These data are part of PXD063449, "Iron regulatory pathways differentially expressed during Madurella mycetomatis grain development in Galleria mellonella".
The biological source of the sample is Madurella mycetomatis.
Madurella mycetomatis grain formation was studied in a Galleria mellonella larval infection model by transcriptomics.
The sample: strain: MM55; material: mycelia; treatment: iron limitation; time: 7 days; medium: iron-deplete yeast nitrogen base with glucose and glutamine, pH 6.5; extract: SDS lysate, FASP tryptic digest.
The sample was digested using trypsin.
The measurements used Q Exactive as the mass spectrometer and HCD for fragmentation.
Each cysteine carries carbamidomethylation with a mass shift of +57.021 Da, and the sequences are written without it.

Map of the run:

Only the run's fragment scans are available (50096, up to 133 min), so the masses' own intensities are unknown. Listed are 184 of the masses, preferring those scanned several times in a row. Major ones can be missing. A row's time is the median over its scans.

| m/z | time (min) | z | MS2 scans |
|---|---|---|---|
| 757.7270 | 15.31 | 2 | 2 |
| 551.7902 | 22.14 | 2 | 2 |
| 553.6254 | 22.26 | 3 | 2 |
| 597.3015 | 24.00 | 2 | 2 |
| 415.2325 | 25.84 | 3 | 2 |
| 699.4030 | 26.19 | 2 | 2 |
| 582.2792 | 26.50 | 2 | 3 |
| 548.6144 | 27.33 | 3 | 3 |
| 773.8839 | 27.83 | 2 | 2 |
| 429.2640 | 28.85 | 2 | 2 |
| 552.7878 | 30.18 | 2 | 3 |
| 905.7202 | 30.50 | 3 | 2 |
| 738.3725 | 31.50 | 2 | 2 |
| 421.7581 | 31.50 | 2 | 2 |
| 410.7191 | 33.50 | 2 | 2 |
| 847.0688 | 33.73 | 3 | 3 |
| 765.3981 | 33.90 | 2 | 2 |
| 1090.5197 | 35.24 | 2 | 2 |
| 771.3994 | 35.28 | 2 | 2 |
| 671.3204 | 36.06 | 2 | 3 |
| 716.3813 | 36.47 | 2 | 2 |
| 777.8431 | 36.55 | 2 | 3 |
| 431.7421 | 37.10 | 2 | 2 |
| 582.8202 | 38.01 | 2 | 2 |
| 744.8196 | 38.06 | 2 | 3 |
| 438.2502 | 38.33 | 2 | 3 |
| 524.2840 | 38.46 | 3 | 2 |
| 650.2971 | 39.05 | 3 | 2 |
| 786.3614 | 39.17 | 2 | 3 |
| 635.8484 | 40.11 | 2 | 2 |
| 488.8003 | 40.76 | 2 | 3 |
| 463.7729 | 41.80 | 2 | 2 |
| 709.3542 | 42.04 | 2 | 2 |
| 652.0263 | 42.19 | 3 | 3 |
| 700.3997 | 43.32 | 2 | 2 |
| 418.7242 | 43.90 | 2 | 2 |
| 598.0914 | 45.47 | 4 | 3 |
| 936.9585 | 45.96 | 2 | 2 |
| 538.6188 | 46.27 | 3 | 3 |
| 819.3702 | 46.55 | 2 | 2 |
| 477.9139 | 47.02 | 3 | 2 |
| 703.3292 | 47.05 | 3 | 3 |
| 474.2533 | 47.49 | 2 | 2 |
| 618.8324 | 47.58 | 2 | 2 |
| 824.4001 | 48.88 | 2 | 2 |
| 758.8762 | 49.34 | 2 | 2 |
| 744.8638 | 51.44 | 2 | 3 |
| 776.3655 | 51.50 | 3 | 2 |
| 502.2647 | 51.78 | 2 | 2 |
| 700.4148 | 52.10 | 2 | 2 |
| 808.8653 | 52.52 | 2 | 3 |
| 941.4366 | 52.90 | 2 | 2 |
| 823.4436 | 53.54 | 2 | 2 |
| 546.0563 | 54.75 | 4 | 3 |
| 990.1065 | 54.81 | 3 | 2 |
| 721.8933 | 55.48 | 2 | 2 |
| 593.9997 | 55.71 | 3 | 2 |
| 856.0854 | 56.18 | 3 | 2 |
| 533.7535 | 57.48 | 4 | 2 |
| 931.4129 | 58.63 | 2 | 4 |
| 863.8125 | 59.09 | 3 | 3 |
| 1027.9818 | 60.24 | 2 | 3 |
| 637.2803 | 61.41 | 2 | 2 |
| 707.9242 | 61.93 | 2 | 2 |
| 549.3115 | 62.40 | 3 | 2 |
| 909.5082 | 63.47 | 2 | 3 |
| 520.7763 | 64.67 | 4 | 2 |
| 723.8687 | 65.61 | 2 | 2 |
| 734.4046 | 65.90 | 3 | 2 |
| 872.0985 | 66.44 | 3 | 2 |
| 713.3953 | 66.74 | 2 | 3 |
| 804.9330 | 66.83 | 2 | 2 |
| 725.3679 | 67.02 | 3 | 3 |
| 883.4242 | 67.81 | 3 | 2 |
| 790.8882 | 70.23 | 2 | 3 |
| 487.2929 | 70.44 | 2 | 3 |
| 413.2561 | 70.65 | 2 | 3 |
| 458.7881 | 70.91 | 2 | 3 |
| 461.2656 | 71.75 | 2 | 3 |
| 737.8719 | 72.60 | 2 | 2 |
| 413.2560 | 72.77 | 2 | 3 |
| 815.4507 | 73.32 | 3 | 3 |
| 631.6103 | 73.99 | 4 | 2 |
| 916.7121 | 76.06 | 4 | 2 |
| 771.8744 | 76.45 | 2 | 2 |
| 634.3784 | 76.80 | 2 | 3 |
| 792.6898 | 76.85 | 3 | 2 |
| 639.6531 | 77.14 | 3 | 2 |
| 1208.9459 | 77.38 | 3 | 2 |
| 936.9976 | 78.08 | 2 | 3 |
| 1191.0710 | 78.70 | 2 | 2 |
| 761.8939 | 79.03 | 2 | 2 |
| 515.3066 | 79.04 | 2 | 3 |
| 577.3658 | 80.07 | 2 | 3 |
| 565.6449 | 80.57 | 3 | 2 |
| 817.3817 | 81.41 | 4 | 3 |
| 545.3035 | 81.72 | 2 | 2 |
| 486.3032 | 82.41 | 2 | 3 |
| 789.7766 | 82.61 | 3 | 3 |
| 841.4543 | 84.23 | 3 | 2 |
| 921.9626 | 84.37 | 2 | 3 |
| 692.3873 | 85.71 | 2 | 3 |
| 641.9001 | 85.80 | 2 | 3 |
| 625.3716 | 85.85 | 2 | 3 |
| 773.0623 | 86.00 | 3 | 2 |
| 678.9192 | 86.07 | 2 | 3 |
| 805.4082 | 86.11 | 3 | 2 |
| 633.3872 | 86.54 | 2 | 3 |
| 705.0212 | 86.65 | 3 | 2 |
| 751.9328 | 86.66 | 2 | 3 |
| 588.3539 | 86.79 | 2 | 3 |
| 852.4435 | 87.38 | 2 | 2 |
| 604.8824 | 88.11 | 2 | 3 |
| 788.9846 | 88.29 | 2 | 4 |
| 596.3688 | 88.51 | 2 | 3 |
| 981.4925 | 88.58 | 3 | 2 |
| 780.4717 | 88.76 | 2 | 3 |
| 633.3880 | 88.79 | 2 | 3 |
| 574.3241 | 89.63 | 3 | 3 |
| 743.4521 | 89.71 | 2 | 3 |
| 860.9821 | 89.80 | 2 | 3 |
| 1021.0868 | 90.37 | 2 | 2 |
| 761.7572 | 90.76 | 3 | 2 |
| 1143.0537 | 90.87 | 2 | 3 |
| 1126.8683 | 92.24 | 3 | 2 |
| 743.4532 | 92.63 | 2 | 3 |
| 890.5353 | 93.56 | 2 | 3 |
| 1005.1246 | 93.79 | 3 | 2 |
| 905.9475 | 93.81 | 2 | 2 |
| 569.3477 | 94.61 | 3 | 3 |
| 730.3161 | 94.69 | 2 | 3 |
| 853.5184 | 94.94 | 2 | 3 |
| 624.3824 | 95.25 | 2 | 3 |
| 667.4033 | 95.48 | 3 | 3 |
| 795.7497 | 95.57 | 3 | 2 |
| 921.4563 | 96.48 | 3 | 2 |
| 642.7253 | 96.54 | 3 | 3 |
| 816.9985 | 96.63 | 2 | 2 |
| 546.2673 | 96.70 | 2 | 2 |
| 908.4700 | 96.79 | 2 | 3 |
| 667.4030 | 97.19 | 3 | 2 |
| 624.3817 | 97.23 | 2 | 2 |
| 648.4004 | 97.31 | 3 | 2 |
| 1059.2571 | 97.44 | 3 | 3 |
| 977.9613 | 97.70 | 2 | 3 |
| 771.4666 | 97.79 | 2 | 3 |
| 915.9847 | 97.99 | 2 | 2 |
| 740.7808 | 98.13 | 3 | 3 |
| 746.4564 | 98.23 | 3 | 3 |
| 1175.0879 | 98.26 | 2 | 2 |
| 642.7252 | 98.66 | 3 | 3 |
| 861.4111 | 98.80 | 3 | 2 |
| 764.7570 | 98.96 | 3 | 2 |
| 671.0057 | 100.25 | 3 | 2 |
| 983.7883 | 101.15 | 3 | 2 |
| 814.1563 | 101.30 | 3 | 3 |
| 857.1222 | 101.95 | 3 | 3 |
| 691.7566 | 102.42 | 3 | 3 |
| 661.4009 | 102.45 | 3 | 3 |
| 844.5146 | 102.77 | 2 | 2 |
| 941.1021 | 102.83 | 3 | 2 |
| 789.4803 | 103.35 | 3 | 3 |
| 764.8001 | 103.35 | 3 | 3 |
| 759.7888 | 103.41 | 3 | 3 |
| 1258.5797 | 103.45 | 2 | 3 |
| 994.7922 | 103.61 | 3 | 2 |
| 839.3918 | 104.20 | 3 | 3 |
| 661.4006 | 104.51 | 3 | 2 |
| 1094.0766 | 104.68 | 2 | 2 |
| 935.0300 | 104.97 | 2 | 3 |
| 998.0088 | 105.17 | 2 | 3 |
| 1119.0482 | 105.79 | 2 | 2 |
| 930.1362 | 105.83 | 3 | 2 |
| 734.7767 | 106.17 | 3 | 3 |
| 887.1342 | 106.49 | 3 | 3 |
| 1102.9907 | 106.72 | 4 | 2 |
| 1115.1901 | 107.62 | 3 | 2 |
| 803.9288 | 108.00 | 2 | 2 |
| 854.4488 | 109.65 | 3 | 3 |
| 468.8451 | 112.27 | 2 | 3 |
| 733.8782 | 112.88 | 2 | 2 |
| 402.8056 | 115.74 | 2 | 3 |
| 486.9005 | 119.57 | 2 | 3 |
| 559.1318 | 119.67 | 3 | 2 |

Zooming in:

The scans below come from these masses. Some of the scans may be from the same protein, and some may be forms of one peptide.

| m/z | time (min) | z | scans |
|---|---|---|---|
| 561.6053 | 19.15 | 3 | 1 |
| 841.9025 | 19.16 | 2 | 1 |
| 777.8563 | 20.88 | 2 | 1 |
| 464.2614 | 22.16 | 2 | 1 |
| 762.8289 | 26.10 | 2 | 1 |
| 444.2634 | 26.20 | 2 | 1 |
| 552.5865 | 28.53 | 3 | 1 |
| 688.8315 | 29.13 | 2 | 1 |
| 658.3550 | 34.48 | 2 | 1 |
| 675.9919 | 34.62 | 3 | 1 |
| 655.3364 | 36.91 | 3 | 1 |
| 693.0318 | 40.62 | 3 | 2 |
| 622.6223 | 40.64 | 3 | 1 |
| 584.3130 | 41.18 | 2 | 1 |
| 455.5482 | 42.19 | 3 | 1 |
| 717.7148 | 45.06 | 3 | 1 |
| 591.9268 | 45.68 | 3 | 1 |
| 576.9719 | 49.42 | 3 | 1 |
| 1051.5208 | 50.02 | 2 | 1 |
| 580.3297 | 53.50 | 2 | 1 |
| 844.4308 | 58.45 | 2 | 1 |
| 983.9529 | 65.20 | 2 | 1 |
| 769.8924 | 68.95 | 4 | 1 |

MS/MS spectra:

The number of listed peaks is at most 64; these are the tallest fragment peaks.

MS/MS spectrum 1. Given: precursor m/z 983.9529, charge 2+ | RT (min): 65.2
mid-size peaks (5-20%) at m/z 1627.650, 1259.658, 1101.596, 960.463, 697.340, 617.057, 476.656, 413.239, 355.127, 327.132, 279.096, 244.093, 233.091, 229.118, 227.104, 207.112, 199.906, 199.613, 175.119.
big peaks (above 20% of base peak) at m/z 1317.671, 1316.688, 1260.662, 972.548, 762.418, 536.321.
Possible peptides:
1. YDEDGAGGTEPLPETLFR	very likely, 90%
From: Nuclear pore complex protein Nup85 (MMYC01_209403, A0A175VSL1)
Assigned peaks: 175.119 y1, 227.104 int. EP, 244.093 int. DGA, 279.096 b2, 536.321 y4, 762.418 y6, 972.548 y8, 1101.596 y9, 1259.658 y11, 1260.662 y11 isotope, 1316.688 y12

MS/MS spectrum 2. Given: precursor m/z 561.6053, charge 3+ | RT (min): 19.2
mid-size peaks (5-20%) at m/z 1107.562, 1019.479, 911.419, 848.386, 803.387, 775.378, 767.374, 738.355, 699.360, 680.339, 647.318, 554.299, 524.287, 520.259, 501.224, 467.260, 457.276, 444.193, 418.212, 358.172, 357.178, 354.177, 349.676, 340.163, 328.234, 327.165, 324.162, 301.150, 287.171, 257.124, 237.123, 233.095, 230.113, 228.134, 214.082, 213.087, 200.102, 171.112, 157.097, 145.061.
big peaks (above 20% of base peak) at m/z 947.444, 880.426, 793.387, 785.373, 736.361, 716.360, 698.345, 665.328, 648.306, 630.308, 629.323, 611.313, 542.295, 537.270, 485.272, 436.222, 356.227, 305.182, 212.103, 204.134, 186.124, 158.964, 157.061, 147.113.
Possible peptides:
1. KGGLEGSSSSGAQTMTGK	near certain, 99%
From: Uncharacterized protein (MMYC01_210019, A0A175VPM1)
Assigned peaks: 145.061 int. GS, 147.113 y1, 171.112 int. GL, 186.124 b2, 200.102 int. AQ, 204.134 y2, 212.103 int. QT-H2O, 228.134 int. GGL, 230.113 int. QT, 233.095 int. TM, 257.124 int. GAQ, 287.171 y3-H2O, 301.150 int. AQT, 305.182 y3, 324.162 y6-H2O++, 328.234 a4, 349.676 b8-H2O++, 356.227 b4, 357.178 int. GGLE, 358.172 int. GAQT, 418.212 y4-H2O, 436.222 y4, 457.276 a5, 467.260 b5-H2O, 485.272 b5, 524.287 b6-H2O, 537.270 y5, 542.295 b6, 611.313 b7-H2O, 629.323 b7, 647.318 y6-H2O, 648.306 y6-NH3, 665.328 y6, 698.345 b8-H2O, 716.360 b8, 736.361 y7, 775.378 y8-H2O, 785.373 b9-H2O, 793.387 y8, 803.387 b9, 880.426 y9, 947.444 b11

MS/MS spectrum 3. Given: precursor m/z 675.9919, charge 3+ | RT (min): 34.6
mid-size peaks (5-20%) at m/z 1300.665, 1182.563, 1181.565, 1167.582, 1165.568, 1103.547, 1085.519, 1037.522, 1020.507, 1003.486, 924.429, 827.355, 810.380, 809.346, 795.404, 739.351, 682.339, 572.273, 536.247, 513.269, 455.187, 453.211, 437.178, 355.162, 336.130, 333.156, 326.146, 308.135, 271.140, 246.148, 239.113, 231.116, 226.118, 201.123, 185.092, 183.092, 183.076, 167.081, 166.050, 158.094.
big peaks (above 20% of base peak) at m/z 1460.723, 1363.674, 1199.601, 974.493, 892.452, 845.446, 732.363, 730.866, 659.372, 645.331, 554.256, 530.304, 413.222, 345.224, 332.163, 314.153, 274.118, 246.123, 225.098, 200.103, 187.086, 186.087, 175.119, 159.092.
Possible peptides:
1. SWVESHTPQEISDANVAR	near certain, 99%
From: HMG box domain-containing protein (MMYC01_200521, A0A175WGV6)
Assigned peaks: 158.094 y1-NH3, 159.092 W immonium, 175.119 y1, 186.087 int. AN, 201.123 int. IS, 225.098 int. SH, 226.118 int. PQ, 239.113 int. HT, 246.123 a2, 274.118 b2, 308.135 int. SHT-H2O, 326.146 int. SHT, 345.224 y3, 355.162 int. PQE, 453.211 int. VESH, 455.187 int. ESHT, 530.304 y5, 645.331 y6, 732.363 y7, 845.446 y8, 924.429 b8, 974.493 y9, 1085.519 y10-NH3, 1199.601 y11
Apparently also in the isolation window: AQAPSLPPYVDETPTGEKK (3+), giving 200.103 b2, 271.140 b3, 659.372 y6, 1363.674 y12, 1460.723 y13

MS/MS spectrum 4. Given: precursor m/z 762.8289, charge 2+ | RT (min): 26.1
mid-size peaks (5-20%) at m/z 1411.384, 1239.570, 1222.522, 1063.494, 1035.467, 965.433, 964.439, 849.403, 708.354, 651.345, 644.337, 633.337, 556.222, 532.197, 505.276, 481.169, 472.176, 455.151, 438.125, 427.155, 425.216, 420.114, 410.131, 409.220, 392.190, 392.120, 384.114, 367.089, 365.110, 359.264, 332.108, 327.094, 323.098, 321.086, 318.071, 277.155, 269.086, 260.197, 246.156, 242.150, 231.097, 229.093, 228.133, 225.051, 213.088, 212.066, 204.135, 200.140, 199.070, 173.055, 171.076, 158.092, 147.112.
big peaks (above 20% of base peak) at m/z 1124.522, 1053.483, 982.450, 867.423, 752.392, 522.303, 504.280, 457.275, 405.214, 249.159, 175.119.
Possible peptides: none found

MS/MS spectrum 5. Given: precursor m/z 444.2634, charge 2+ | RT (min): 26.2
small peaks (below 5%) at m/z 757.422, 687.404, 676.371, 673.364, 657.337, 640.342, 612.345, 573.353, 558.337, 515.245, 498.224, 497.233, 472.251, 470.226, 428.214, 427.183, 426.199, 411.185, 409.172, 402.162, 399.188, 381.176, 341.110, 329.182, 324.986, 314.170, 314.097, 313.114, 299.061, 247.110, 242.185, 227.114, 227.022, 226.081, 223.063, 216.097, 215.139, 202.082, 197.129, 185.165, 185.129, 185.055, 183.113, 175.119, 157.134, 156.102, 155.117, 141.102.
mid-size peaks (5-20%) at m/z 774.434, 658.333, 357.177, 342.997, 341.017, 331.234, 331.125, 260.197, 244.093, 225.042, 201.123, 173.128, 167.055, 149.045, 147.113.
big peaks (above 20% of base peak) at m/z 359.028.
Possible peptides:
1. LSNEIALK	near certain, 99%
From: HMG box domain-containing protein (MMYC01_200521, A0A175WGV6)
Assigned peaks: 147.113 y1, 173.128 a2, 183.113 b2-H2O, 201.123 b2, 242.185 y2-H2O, 260.197 y2, 331.234 y3, 426.199 b4-H2O, 427.183 b4-NH3, 687.404 y6, 774.434 y7

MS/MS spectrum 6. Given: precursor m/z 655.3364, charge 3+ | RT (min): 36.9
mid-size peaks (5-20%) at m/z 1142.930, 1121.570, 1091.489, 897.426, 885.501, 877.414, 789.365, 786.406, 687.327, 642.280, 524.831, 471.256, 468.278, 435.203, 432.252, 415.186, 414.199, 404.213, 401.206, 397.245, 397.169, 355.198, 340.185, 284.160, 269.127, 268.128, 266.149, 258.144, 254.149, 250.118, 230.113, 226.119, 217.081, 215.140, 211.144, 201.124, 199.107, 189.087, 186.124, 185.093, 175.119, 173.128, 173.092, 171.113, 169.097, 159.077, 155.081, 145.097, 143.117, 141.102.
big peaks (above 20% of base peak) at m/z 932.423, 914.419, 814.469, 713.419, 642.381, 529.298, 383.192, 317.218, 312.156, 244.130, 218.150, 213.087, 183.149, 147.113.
Possible peptides:
1. SGKPTSETGSFATALPDVAK	near certain, 99%
From: HMG box domain-containing protein (MMYC01_200521, A0A175WGV6)
Assigned peaks: 147.113 y1, 201.124 y2-NH3, 218.150 y2, 226.119 int. ATA-H2O, 244.130 int. ATA, 312.156 int. PDV, 317.218 y3, 383.192 int. PDVA, 414.199 b9-H2O++, 471.256 b5, 529.298 y5, 642.381 y6, 687.327 b7, 713.419 y7, 814.469 y8, 885.501 y9, 914.419 b10-H2O, 932.423 b10

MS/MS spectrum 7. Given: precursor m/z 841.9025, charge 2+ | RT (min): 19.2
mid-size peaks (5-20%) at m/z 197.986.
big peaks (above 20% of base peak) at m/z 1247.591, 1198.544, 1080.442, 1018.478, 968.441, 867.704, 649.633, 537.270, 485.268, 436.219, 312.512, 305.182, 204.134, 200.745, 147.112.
Same neutral mass as scan 2, at another charge and at about the same time. Shared peaks include scan 2's b5, y1, y2, y3, y4 and y5.
Possible peptides:
1. KGGLEGSSSSGAQTMTGK	very likely, 90%
From: Uncharacterized protein (MMYC01_210019, A0A175VPM1)
Assigned peaks: 147.112 y1, 204.134 y2, 305.182 y3, 436.219 y4, 485.268 b5, 537.270 y5, 1018.478 b12, 1198.544 y13, 1247.591 b14

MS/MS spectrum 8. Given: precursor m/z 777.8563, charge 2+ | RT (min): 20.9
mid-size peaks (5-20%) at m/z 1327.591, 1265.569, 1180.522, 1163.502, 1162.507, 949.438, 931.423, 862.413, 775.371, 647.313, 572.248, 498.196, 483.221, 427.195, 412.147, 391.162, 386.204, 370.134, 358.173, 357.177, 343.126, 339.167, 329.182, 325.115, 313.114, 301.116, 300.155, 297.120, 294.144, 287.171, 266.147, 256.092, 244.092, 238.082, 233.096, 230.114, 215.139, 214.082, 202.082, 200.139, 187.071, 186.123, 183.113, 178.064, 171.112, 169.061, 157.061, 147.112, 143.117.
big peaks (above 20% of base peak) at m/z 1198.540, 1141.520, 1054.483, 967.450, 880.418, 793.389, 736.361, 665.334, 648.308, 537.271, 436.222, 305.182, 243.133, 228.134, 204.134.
Relative to scan 7, the neutral mass is about 128.09 Da lighter. Shared peaks include that scan's y1, y2, y3, y4, y5 and y13. Shifted by that mass: that scan's b5 to 357.177 (b4 here).
Possible peptides:
1. GGLEGSSSSGAQTMTGK	near certain, 99%
From: Uncharacterized protein (MMYC01_210019, A0A175VPM1)
Assigned peaks: 143.117 int. GL-CO, 147.112 y1, 169.061 int. EG-H2O, 171.112 int. GL, 186.123 y2-H2O, 187.071 int. EG, 200.139 a3, 204.134 y2, 215.139 int. LE-CO, 228.134 b3, 230.114 int. QT, 233.096 int. TM, 243.133 int. LE, 287.171 y3-H2O, 300.155 int. GLE, 305.182 y3, 329.182 a4, 339.167 b4-H2O, 357.177 b4, 358.173 int. GAQT, 391.162 int. TMTG, 436.222 y4, 483.221 b6-H2O, 537.271 y5, 647.313 y6-H2O, 648.308 y6-NH3, 665.334 y6, 736.361 y7, 775.371 y8-H2O, 793.389 y8, 862.413 y9-H2O, 880.418 y9, 949.438 y10-H2O, 967.450 y10, 1054.483 y11, 1141.520 y12, 1180.522 y13-H2O, 1198.540 y13, 1327.591 y14

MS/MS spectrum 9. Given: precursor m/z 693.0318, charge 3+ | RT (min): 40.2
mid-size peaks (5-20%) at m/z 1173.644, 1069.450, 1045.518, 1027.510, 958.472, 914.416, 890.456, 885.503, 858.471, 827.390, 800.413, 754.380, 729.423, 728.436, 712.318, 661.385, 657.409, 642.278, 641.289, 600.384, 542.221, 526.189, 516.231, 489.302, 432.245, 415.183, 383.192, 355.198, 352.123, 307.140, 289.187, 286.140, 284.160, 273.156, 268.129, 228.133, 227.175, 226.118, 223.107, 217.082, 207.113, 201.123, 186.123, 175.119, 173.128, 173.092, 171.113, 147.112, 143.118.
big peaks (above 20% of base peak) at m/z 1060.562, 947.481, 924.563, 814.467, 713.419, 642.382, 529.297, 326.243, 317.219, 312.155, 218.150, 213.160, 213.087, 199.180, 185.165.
Against scan 6, this peptide measures about 113.09 Da heavier. Shared peaks include scan 6's y1, y2, y3, y5, y6, y7, y8 and y9. Shifted by that mass: scan 6's b7 to 800.413 (b8 here), b10 to 1045.518 (b11 here).
Possible peptides:
1. LSGKPTSETGSFATALPDVAK	near certain, 99%
From: HMG box domain-containing protein (MMYC01_200521, A0A175WGV6)
Assigned peaks: 147.112 y1, 173.128 a2, 201.123 b2, 218.150 y2, 268.129 int. PTS-H2O, 273.156 int. SGK, 284.160 b6-NH3++, 286.140 int. PTS, 312.155 int. PDV, 317.219 y3, 383.192 int. PDVA, 415.183 int. PTSE, 432.245 y4, 516.231 int. PTSET, 529.297 y5, 642.382 y6, 713.419 y7, 800.413 b8, 814.467 y8, 885.503 y9, 1027.510 b11-H2O, 1045.518 b11
Apparently also in the isolation window: IVIIGGGDTATVAAK (2+), giving 213.160 b2, 289.187 y3, 326.243 b3, 489.302 y5, 661.385 y7, 890.456 y10, 947.481 y11, 1060.562 y12, 1173.644 y13

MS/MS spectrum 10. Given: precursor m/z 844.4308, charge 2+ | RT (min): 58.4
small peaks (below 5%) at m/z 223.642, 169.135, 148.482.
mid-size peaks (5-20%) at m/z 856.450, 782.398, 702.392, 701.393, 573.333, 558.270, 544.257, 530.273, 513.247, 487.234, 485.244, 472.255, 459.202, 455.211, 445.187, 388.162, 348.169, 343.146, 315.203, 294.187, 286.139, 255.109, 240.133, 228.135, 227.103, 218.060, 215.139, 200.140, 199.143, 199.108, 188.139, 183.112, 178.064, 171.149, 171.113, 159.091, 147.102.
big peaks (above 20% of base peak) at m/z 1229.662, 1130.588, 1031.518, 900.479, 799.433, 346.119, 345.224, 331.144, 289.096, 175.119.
Possible peptides:
1. LGCQVVMTPELDGLR	near certain, 99%
From: Adrenodoxin, mitochondrial (MMYC01_206650, A0A175VZ35)
Assigned peaks: 171.113 b2, 171.149 int. VV-CO, 175.119 y1, 199.108 int. TP, 199.143 int. VV, 200.140 int. QV-CO, 218.060 int. GC, 227.103 int. PE, 228.135 int. QV, 286.139 int. LDG, 289.096 int. CQ, 331.144 b3, 345.224 y3, 346.119 int. GCQ, 388.162 int. CQV, 445.187 int. GCQV, 455.211 int. PELD, 459.202 b4, 487.234 int. CQVV, 530.273 a5, 558.270 b5, 573.333 y5, 782.398 y7-NH3, 799.433 y7, 900.479 y8, 1031.518 y9, 1130.588 y10, 1229.662 y11

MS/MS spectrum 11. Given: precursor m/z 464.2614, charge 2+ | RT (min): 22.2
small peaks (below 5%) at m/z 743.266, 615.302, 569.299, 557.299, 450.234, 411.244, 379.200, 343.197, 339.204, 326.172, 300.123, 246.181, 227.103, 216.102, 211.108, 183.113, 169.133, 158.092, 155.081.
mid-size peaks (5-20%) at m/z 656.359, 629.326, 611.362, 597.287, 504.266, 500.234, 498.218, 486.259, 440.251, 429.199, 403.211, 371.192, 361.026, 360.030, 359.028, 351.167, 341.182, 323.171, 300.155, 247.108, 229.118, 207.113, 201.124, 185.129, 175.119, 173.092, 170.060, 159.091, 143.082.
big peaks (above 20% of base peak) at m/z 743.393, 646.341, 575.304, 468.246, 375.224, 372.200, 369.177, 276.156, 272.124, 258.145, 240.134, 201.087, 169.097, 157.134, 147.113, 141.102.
Possible peptides:
1. ALPAAEVEK	near certain, 99%
From: HMG box domain-containing protein (MMYC01_200521, A0A175WGV6)
Assigned peaks: 141.102 int. PA-CO, 143.082 int. AA, 147.113 y1, 157.134 a2, 169.097 int. PA, 173.092 int. AE-CO, 185.129 b2, 201.087 int. AE, 201.124 int. EV-CO, 211.108 int. EV-H2O, 229.118 int. EV, 240.134 int. PAA, 258.145 y2-H2O, 272.124 int. AAE, 276.156 y2, 300.155 int. AEV, 369.177 int. PAAE, 371.192 int. AAEV, 372.200 y7++, 375.224 y3, 429.199 int. AEVE, 468.246 int. PAAEV, 486.259 y4-H2O, 504.266 y4, 575.304 y5, 597.287 int. PAAEVE, 646.341 y6, 743.393 y7

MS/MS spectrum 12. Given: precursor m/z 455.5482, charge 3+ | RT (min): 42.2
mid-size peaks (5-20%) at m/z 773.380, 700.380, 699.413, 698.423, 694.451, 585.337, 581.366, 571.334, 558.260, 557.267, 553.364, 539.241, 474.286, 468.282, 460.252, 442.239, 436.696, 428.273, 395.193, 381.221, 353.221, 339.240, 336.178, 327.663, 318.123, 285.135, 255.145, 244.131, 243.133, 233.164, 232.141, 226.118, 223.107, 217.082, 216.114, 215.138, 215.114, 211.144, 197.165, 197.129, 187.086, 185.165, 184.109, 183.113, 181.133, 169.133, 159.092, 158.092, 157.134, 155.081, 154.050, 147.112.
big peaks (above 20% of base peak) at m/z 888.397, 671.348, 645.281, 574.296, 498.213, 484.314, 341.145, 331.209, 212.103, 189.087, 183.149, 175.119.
Possible peptides:
1. SELFDKFYCR	very likely, 95%
From: Electron transfer protein 1, mitochondrial (MMYC01_209318, A0A175VWB3)
Assigned peaks: 158.092 y1-NH3, 175.119 y1, 189.087 a2, 217.082 b2, 318.123 y2-NH3, 498.213 y3, 645.281 y4, 773.380 y5, 888.397 y6

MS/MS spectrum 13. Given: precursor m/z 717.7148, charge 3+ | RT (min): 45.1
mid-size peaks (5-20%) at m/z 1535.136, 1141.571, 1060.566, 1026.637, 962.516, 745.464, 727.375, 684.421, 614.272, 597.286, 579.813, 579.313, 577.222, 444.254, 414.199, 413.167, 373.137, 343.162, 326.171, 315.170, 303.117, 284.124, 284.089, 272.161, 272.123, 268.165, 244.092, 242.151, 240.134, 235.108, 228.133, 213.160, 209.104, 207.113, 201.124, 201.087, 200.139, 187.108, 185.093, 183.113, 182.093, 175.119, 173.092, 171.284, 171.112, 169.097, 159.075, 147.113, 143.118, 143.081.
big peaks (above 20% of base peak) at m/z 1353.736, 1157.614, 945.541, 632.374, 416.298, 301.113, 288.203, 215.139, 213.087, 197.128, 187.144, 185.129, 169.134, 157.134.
Possible peptides:
1. IAEGDVAAAPVPDAEITDIRK	near certain, 99%
From: Two-component system protein A (MMYC01_205211, A0A175W6V4)
Assigned peaks: 147.113 y1, 157.134 a2, 185.129 b2, 200.139 y3-NH3++, 240.134 int. AAP, 242.151 int. VAA, 268.165 int. APV, 272.123 int. GDV, 284.124 int. PDA, 343.162 int. GDVA, 373.137 int. AEGD, 413.167 int. PDAE, 416.298 y3, 579.313 y10++, 632.374 y5, 745.464 y6, 945.541 y8, 1060.566 y9, 1157.614 y10, 1353.736 y12

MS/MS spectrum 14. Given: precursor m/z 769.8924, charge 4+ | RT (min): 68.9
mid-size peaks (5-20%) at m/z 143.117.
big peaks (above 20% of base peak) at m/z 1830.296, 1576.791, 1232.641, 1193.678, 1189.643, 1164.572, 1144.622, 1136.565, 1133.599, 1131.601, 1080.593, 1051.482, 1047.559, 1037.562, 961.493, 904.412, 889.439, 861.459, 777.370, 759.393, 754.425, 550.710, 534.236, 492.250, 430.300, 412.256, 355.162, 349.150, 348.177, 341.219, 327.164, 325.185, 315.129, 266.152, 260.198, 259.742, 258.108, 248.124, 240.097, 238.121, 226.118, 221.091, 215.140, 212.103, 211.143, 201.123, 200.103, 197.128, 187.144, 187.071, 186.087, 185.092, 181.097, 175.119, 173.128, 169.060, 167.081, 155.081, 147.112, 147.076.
Possible peptides: no peptide assigned

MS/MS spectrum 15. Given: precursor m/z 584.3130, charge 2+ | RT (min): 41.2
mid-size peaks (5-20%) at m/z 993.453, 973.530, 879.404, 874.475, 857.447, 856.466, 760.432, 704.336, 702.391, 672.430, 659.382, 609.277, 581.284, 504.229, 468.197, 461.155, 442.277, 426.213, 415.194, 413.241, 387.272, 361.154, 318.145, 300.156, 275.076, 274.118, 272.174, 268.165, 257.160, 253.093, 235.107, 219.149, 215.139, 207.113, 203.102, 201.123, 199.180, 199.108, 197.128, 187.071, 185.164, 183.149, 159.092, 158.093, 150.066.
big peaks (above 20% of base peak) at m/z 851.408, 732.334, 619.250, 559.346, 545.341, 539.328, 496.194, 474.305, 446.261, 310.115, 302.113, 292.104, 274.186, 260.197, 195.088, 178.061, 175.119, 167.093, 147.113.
Possible peptides:
1. GHDWIIGEIK	near certain, 99%
From: NADH dehydrogenase [ubiquinone] flavoprotein 1, mitochondrial (MMYC01_208379, A0A175W2P9)
Assigned peaks: 147.113 y1, 159.092 W immonium, 167.093 a2, 195.088 b2, 260.197 y2, 292.104 b3-H2O, 300.156 int. IGE, 310.115 b3, 413.241 int. IIGE, 446.261 y4, 468.197 a4, 496.194 b4, 559.346 y5, 581.284 a5, 609.277 b5, 672.430 y6, 973.530 y8

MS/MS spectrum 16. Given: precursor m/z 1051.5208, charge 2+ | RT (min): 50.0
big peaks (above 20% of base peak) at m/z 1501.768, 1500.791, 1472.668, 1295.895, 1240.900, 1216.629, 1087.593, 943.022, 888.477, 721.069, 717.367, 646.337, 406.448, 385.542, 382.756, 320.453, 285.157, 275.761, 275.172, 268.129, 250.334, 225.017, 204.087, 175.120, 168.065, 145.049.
Possible peptides:
1. GCPSTVANVETVAVAPTICR	very likely, 90%
From: NADH dehydrogenase [ubiquinone] flavoprotein 1, mitochondrial (MMYC01_208379, A0A175W2P9)
Assigned peaks: 175.120 y1, 285.157 int. VAN, 646.337 y5, 717.367 y6, 1087.593 y10, 1216.629 y11, 1500.791 y14

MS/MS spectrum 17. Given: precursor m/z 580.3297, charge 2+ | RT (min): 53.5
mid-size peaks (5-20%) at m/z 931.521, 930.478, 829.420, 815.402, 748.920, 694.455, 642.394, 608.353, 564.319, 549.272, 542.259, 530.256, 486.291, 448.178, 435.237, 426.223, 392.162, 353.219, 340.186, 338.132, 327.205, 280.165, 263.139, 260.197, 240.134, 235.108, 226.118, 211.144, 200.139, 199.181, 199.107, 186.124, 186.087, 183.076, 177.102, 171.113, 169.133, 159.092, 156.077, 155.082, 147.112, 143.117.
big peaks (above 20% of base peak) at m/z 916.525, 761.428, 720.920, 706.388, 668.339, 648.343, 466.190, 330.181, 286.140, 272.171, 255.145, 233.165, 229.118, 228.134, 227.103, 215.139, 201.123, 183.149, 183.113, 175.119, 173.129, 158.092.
Possible peptides: unassigned

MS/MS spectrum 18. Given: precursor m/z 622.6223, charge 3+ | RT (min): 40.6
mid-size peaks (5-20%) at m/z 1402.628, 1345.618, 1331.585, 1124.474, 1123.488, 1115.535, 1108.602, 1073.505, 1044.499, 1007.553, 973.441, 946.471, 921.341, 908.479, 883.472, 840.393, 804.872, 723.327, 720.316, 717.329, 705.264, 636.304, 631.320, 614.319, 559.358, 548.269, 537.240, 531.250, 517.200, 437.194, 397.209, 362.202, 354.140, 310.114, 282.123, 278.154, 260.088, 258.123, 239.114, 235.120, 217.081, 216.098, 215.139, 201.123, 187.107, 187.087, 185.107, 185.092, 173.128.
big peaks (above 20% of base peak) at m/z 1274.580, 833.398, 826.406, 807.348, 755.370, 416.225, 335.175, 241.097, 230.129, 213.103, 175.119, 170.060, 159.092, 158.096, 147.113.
Possible peptides:
1. WASLERPGDMSVSDGMK	near certain, 99%
From: HMG box domain-containing protein (MMYC01_200521, A0A175WGV6)
Assigned peaks: 147.113 y1, 159.092 W immonium, 230.129 a2, 258.123 b2, 260.088 int. SDG, 278.154 y2, 335.175 y3, 537.240 y5, 636.304 y6, 723.327 y7, 804.872 y15++, 840.393 y16++, 1123.488 y11
Apparently also in the isolation window: MAPHPIADIISGDGESGAK (3+), giving 362.202 y4, 437.194 b4, 548.269 y6, 720.316 y8, 807.348 y9, 833.398 b8

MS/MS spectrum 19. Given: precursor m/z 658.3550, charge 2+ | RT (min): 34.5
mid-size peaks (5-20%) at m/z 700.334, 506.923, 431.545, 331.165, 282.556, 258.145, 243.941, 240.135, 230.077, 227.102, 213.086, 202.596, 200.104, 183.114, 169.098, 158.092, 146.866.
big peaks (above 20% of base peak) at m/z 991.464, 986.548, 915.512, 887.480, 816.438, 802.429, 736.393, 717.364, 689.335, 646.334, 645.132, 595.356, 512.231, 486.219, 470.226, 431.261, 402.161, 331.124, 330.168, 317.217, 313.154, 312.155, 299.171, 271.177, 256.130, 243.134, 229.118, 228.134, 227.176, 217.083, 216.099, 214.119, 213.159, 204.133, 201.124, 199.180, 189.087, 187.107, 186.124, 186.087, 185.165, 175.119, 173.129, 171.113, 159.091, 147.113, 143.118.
Relative to scan 16, the neutral mass is about 786.33 Da lighter. The peaks in common include scan 16's y1, y5 and y6.
Possible peptides:
1. VETVAVAPTICR	near certain, 99%
From: NADH dehydrogenase [ubiquinone] flavoprotein 1, mitochondrial (MMYC01_208379, A0A175W2P9)
Assigned peaks: 158.092 y1-NH3, 175.119 y1, 201.124 a2, 229.118 b2, 312.155 b3-H2O, 330.168 b3, 646.334 y5, 717.364 y6, 816.438 y7, 887.480 y8, 986.548 y9

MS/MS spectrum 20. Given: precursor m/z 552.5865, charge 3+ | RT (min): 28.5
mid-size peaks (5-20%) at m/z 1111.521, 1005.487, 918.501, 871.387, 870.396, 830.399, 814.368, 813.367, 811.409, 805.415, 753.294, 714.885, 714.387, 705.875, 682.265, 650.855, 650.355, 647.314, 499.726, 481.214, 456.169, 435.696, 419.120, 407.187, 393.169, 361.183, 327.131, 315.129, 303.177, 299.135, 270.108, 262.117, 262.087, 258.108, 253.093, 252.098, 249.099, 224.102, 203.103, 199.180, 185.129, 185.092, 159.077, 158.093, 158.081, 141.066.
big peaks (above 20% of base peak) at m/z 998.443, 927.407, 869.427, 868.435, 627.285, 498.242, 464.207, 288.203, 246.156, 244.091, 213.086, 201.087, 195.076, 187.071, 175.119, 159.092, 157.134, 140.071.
Possible peptides:
1. ETGGEALAGGWEHDAR	near certain, 99%
From: NADH dehydrogenase [ubiquinone] flavoprotein 1, mitochondrial (MMYC01_208379, A0A175W2P9)
Assigned peaks: 141.066 int. TG-H2O, 157.134 int. AL-CO, 158.093 y1-NH3, 159.077 int. TG, 159.092 W immonium, 175.119 y1, 185.129 int. AL, 187.071 int. GE, 201.087 int. EA, 203.103 a2, 213.086 b2-H2O, 244.091 int. GGE, 246.156 y2, 253.093 int. HD, 258.108 int. GEA, 270.108 b3-H2O, 315.129 int. GGEA, 327.131 b4-H2O, 361.183 y3, 407.187 y6++, 435.696 y7++, 456.169 b5-H2O, 464.207 y8++, 481.214 y4-NH3, 498.242 y4, 499.726 y9++, 627.285 y5, 813.367 y6, 814.368 y6 isotope, 927.407 y8, 998.443 y9, 1111.521 y10

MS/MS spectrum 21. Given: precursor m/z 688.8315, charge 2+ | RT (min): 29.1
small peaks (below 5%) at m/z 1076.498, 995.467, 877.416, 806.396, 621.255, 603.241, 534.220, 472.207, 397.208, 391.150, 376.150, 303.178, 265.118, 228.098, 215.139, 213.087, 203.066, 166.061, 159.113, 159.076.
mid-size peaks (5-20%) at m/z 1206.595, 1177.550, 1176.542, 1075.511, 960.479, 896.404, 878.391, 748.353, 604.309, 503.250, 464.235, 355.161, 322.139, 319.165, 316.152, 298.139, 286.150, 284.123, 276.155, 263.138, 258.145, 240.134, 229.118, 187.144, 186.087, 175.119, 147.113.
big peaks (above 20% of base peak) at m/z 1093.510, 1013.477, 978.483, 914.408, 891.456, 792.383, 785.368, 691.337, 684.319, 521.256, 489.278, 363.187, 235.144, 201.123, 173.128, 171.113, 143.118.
Possible peptides: none found
Part of the spectrum fits: AVIDSVTSDSVQR (2+), giving 171.113 b2, 175.119 y1, 303.178 y2, 489.278 y4, 604.309 y5, 691.337 y6, 792.383 y7, 891.456 y8, 978.483 y9, 1093.510 y10, 1206.595 y11

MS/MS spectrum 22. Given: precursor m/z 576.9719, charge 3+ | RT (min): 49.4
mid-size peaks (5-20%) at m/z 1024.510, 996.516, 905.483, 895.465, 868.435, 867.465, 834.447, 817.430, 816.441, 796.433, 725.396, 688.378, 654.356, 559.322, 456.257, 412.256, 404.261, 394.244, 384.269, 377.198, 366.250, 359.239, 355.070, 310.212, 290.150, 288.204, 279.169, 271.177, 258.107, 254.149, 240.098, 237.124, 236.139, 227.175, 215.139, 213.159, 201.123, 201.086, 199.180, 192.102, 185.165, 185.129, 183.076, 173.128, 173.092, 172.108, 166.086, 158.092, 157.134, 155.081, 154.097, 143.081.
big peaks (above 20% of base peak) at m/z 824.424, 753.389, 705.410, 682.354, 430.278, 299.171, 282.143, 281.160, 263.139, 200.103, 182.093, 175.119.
Possible peptides:
1. ALRDPEAAAEQFAALR	near certain, 99%
From: Electron transfer protein 1, mitochondrial (MMYC01_209318, A0A175VWB3)
Assigned peaks: 157.134 a2, 158.092 y1-NH3, 175.119 y1, 185.129 b2, 271.177 y2-NH3, 288.204 y2, 290.150 int. FAA, 359.239 y3, 377.198 b7++, 430.278 y4, 456.257 b4, 654.356 a6, 682.354 b6, 688.378 y6-NH3, 705.410 y6, 725.396 a7, 753.389 b7, 796.433 a8, 816.441 y7-H2O, 824.424 b8, 834.447 y7, 867.465 a9, 895.465 b9, 905.483 y8, 996.516 a10, 1024.510 b10

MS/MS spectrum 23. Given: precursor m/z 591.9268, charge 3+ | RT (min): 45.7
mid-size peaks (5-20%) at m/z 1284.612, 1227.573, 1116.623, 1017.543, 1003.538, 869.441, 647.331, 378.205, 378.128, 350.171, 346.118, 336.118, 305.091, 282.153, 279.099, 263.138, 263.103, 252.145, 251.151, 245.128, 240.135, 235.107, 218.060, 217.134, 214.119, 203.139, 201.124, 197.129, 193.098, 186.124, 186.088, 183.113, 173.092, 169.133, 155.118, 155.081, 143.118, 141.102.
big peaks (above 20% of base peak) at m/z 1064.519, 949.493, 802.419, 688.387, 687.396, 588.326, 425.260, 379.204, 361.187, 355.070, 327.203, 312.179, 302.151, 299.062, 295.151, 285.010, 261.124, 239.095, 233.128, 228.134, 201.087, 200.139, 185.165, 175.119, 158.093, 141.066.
Possible peptides:
1. NACGSGYDFDVYLHR	near certain, 99%
From: NADH dehydrogenase [ubiquinone] flavoprotein 1, mitochondrial (MMYC01_208379, A0A175W2P9)
Assigned peaks: 158.093 a2, 175.119 y1, 186.088 b2, 295.151 y2-NH3, 305.091 int. CGS, 312.179 y2, 336.118 int. GYD, 346.118 b3, 378.128 int. DFD, 425.260 y3, 588.326 y4, 687.396 y5, 802.419 y6, 949.493 y7, 1064.519 y8, 1227.573 y9, 1284.612 y10

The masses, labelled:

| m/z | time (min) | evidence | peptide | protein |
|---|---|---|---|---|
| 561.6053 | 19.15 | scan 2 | KGGLEGSSSSGAQTMTGK | Uncharacterized protein (A0A175VPM1) |
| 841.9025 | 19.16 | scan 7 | KGGLEGSSSSGAQTMTGK | Uncharacterized protein (A0A175VPM1) |
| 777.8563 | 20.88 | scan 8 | GGLEGSSSSGAQTMTGK | Uncharacterized protein (A0A175VPM1) |
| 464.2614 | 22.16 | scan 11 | ALPAAEVEK | HMG box domain-containing protein (A0A175WGV6) |
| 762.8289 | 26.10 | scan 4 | not assigned | - |
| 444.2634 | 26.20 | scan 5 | LSNEIALK | HMG box domain-containing protein (A0A175WGV6) |
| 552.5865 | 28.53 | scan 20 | ETGGEALAGGWEHDAR | NADH dehydrogenase [ubiquinone] flavoprotein 1, mitochondrial (A0A175W2P9) |
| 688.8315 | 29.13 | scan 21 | not assigned | - |
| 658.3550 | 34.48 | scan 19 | VETVAVAPTICR | NADH dehydrogenase [ubiquinone] flavoprotein 1, mitochondrial (A0A175W2P9) |
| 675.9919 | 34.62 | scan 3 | SWVESHTPQEISDANVAR | HMG box domain-containing protein (A0A175WGV6) |
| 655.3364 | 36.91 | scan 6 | SGKPTSETGSFATALPDVAK | HMG box domain-containing protein (A0A175WGV6) |
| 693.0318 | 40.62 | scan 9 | LSGKPTSETGSFATALPDVAK | HMG box domain-containing protein (A0A175WGV6) |
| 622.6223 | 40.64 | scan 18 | WASLERPGDMSVSDGMK | HMG box domain-containing protein (A0A175WGV6) |
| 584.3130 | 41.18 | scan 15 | GHDWIIGEIK | NADH dehydrogenase [ubiquinone] flavoprotein 1, mitochondrial (A0A175W2P9) |
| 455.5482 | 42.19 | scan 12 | SELFDKFYCR | Electron transfer protein 1, mitochondrial (A0A175VWB3) |
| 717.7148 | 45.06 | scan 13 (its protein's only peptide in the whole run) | IAEGDVAAAPVPDAEITDIRK | Two-component system protein A (A0A175W6V4) (rests on one peptide) |
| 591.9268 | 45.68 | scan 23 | NACGSGYDFDVYLHR | NADH dehydrogenase [ubiquinone] flavoprotein 1, mitochondrial (A0A175W2P9) |
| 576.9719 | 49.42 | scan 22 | ALRDPEAAAEQFAALR | Electron transfer protein 1, mitochondrial (A0A175VWB3) |
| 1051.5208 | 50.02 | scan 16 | GCPSTVANVETVAVAPTICR | NADH dehydrogenase [ubiquinone] flavoprotein 1, mitochondrial (A0A175W2P9) |
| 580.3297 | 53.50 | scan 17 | not assigned | - |
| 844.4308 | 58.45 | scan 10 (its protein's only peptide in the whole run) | LGCQVVMTPELDGLR | Adrenodoxin, mitochondrial (A0A175VZ35) (rests on one peptide) |
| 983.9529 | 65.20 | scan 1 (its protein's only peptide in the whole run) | YDEDGAGGTEPLPETLFR | Nuclear pore complex protein Nup85 (A0A175VSL1) (rests on one peptide) |
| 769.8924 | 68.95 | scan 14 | not assigned | - |

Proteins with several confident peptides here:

- Scans 2, 7 and 8: 2 peptides of Uncharacterized protein (MMYC01_210019, A0A175VPM1). These scans cover residues 61-78 of its 105 residues.
- Scans 3, 5, 6, 9, 11 and 18: 6 peptides of HMG box domain-containing protein (MMYC01_200521, A0A175WGV6). These scans cover residues 148-168, 172-180, 190-215 and 251-267 of its 285 residues.
- Scans 12 and 22: 2 peptides of Electron transfer protein 1, mitochondrial (MMYC01_209318, A0A175VWB3). These scans cover residues 276-291 and 343-352 of its 497 residues.
- Scans 15, 16, 19, 20 and 23: 5 peptides of NADH dehydrogenase [ubiquinone] flavoprotein 1, mitochondrial (MMYC01_208379, A0A175W2P9). These scans cover residues 84-93, 200-214, 252-271 and 471-486 of its 496 residues.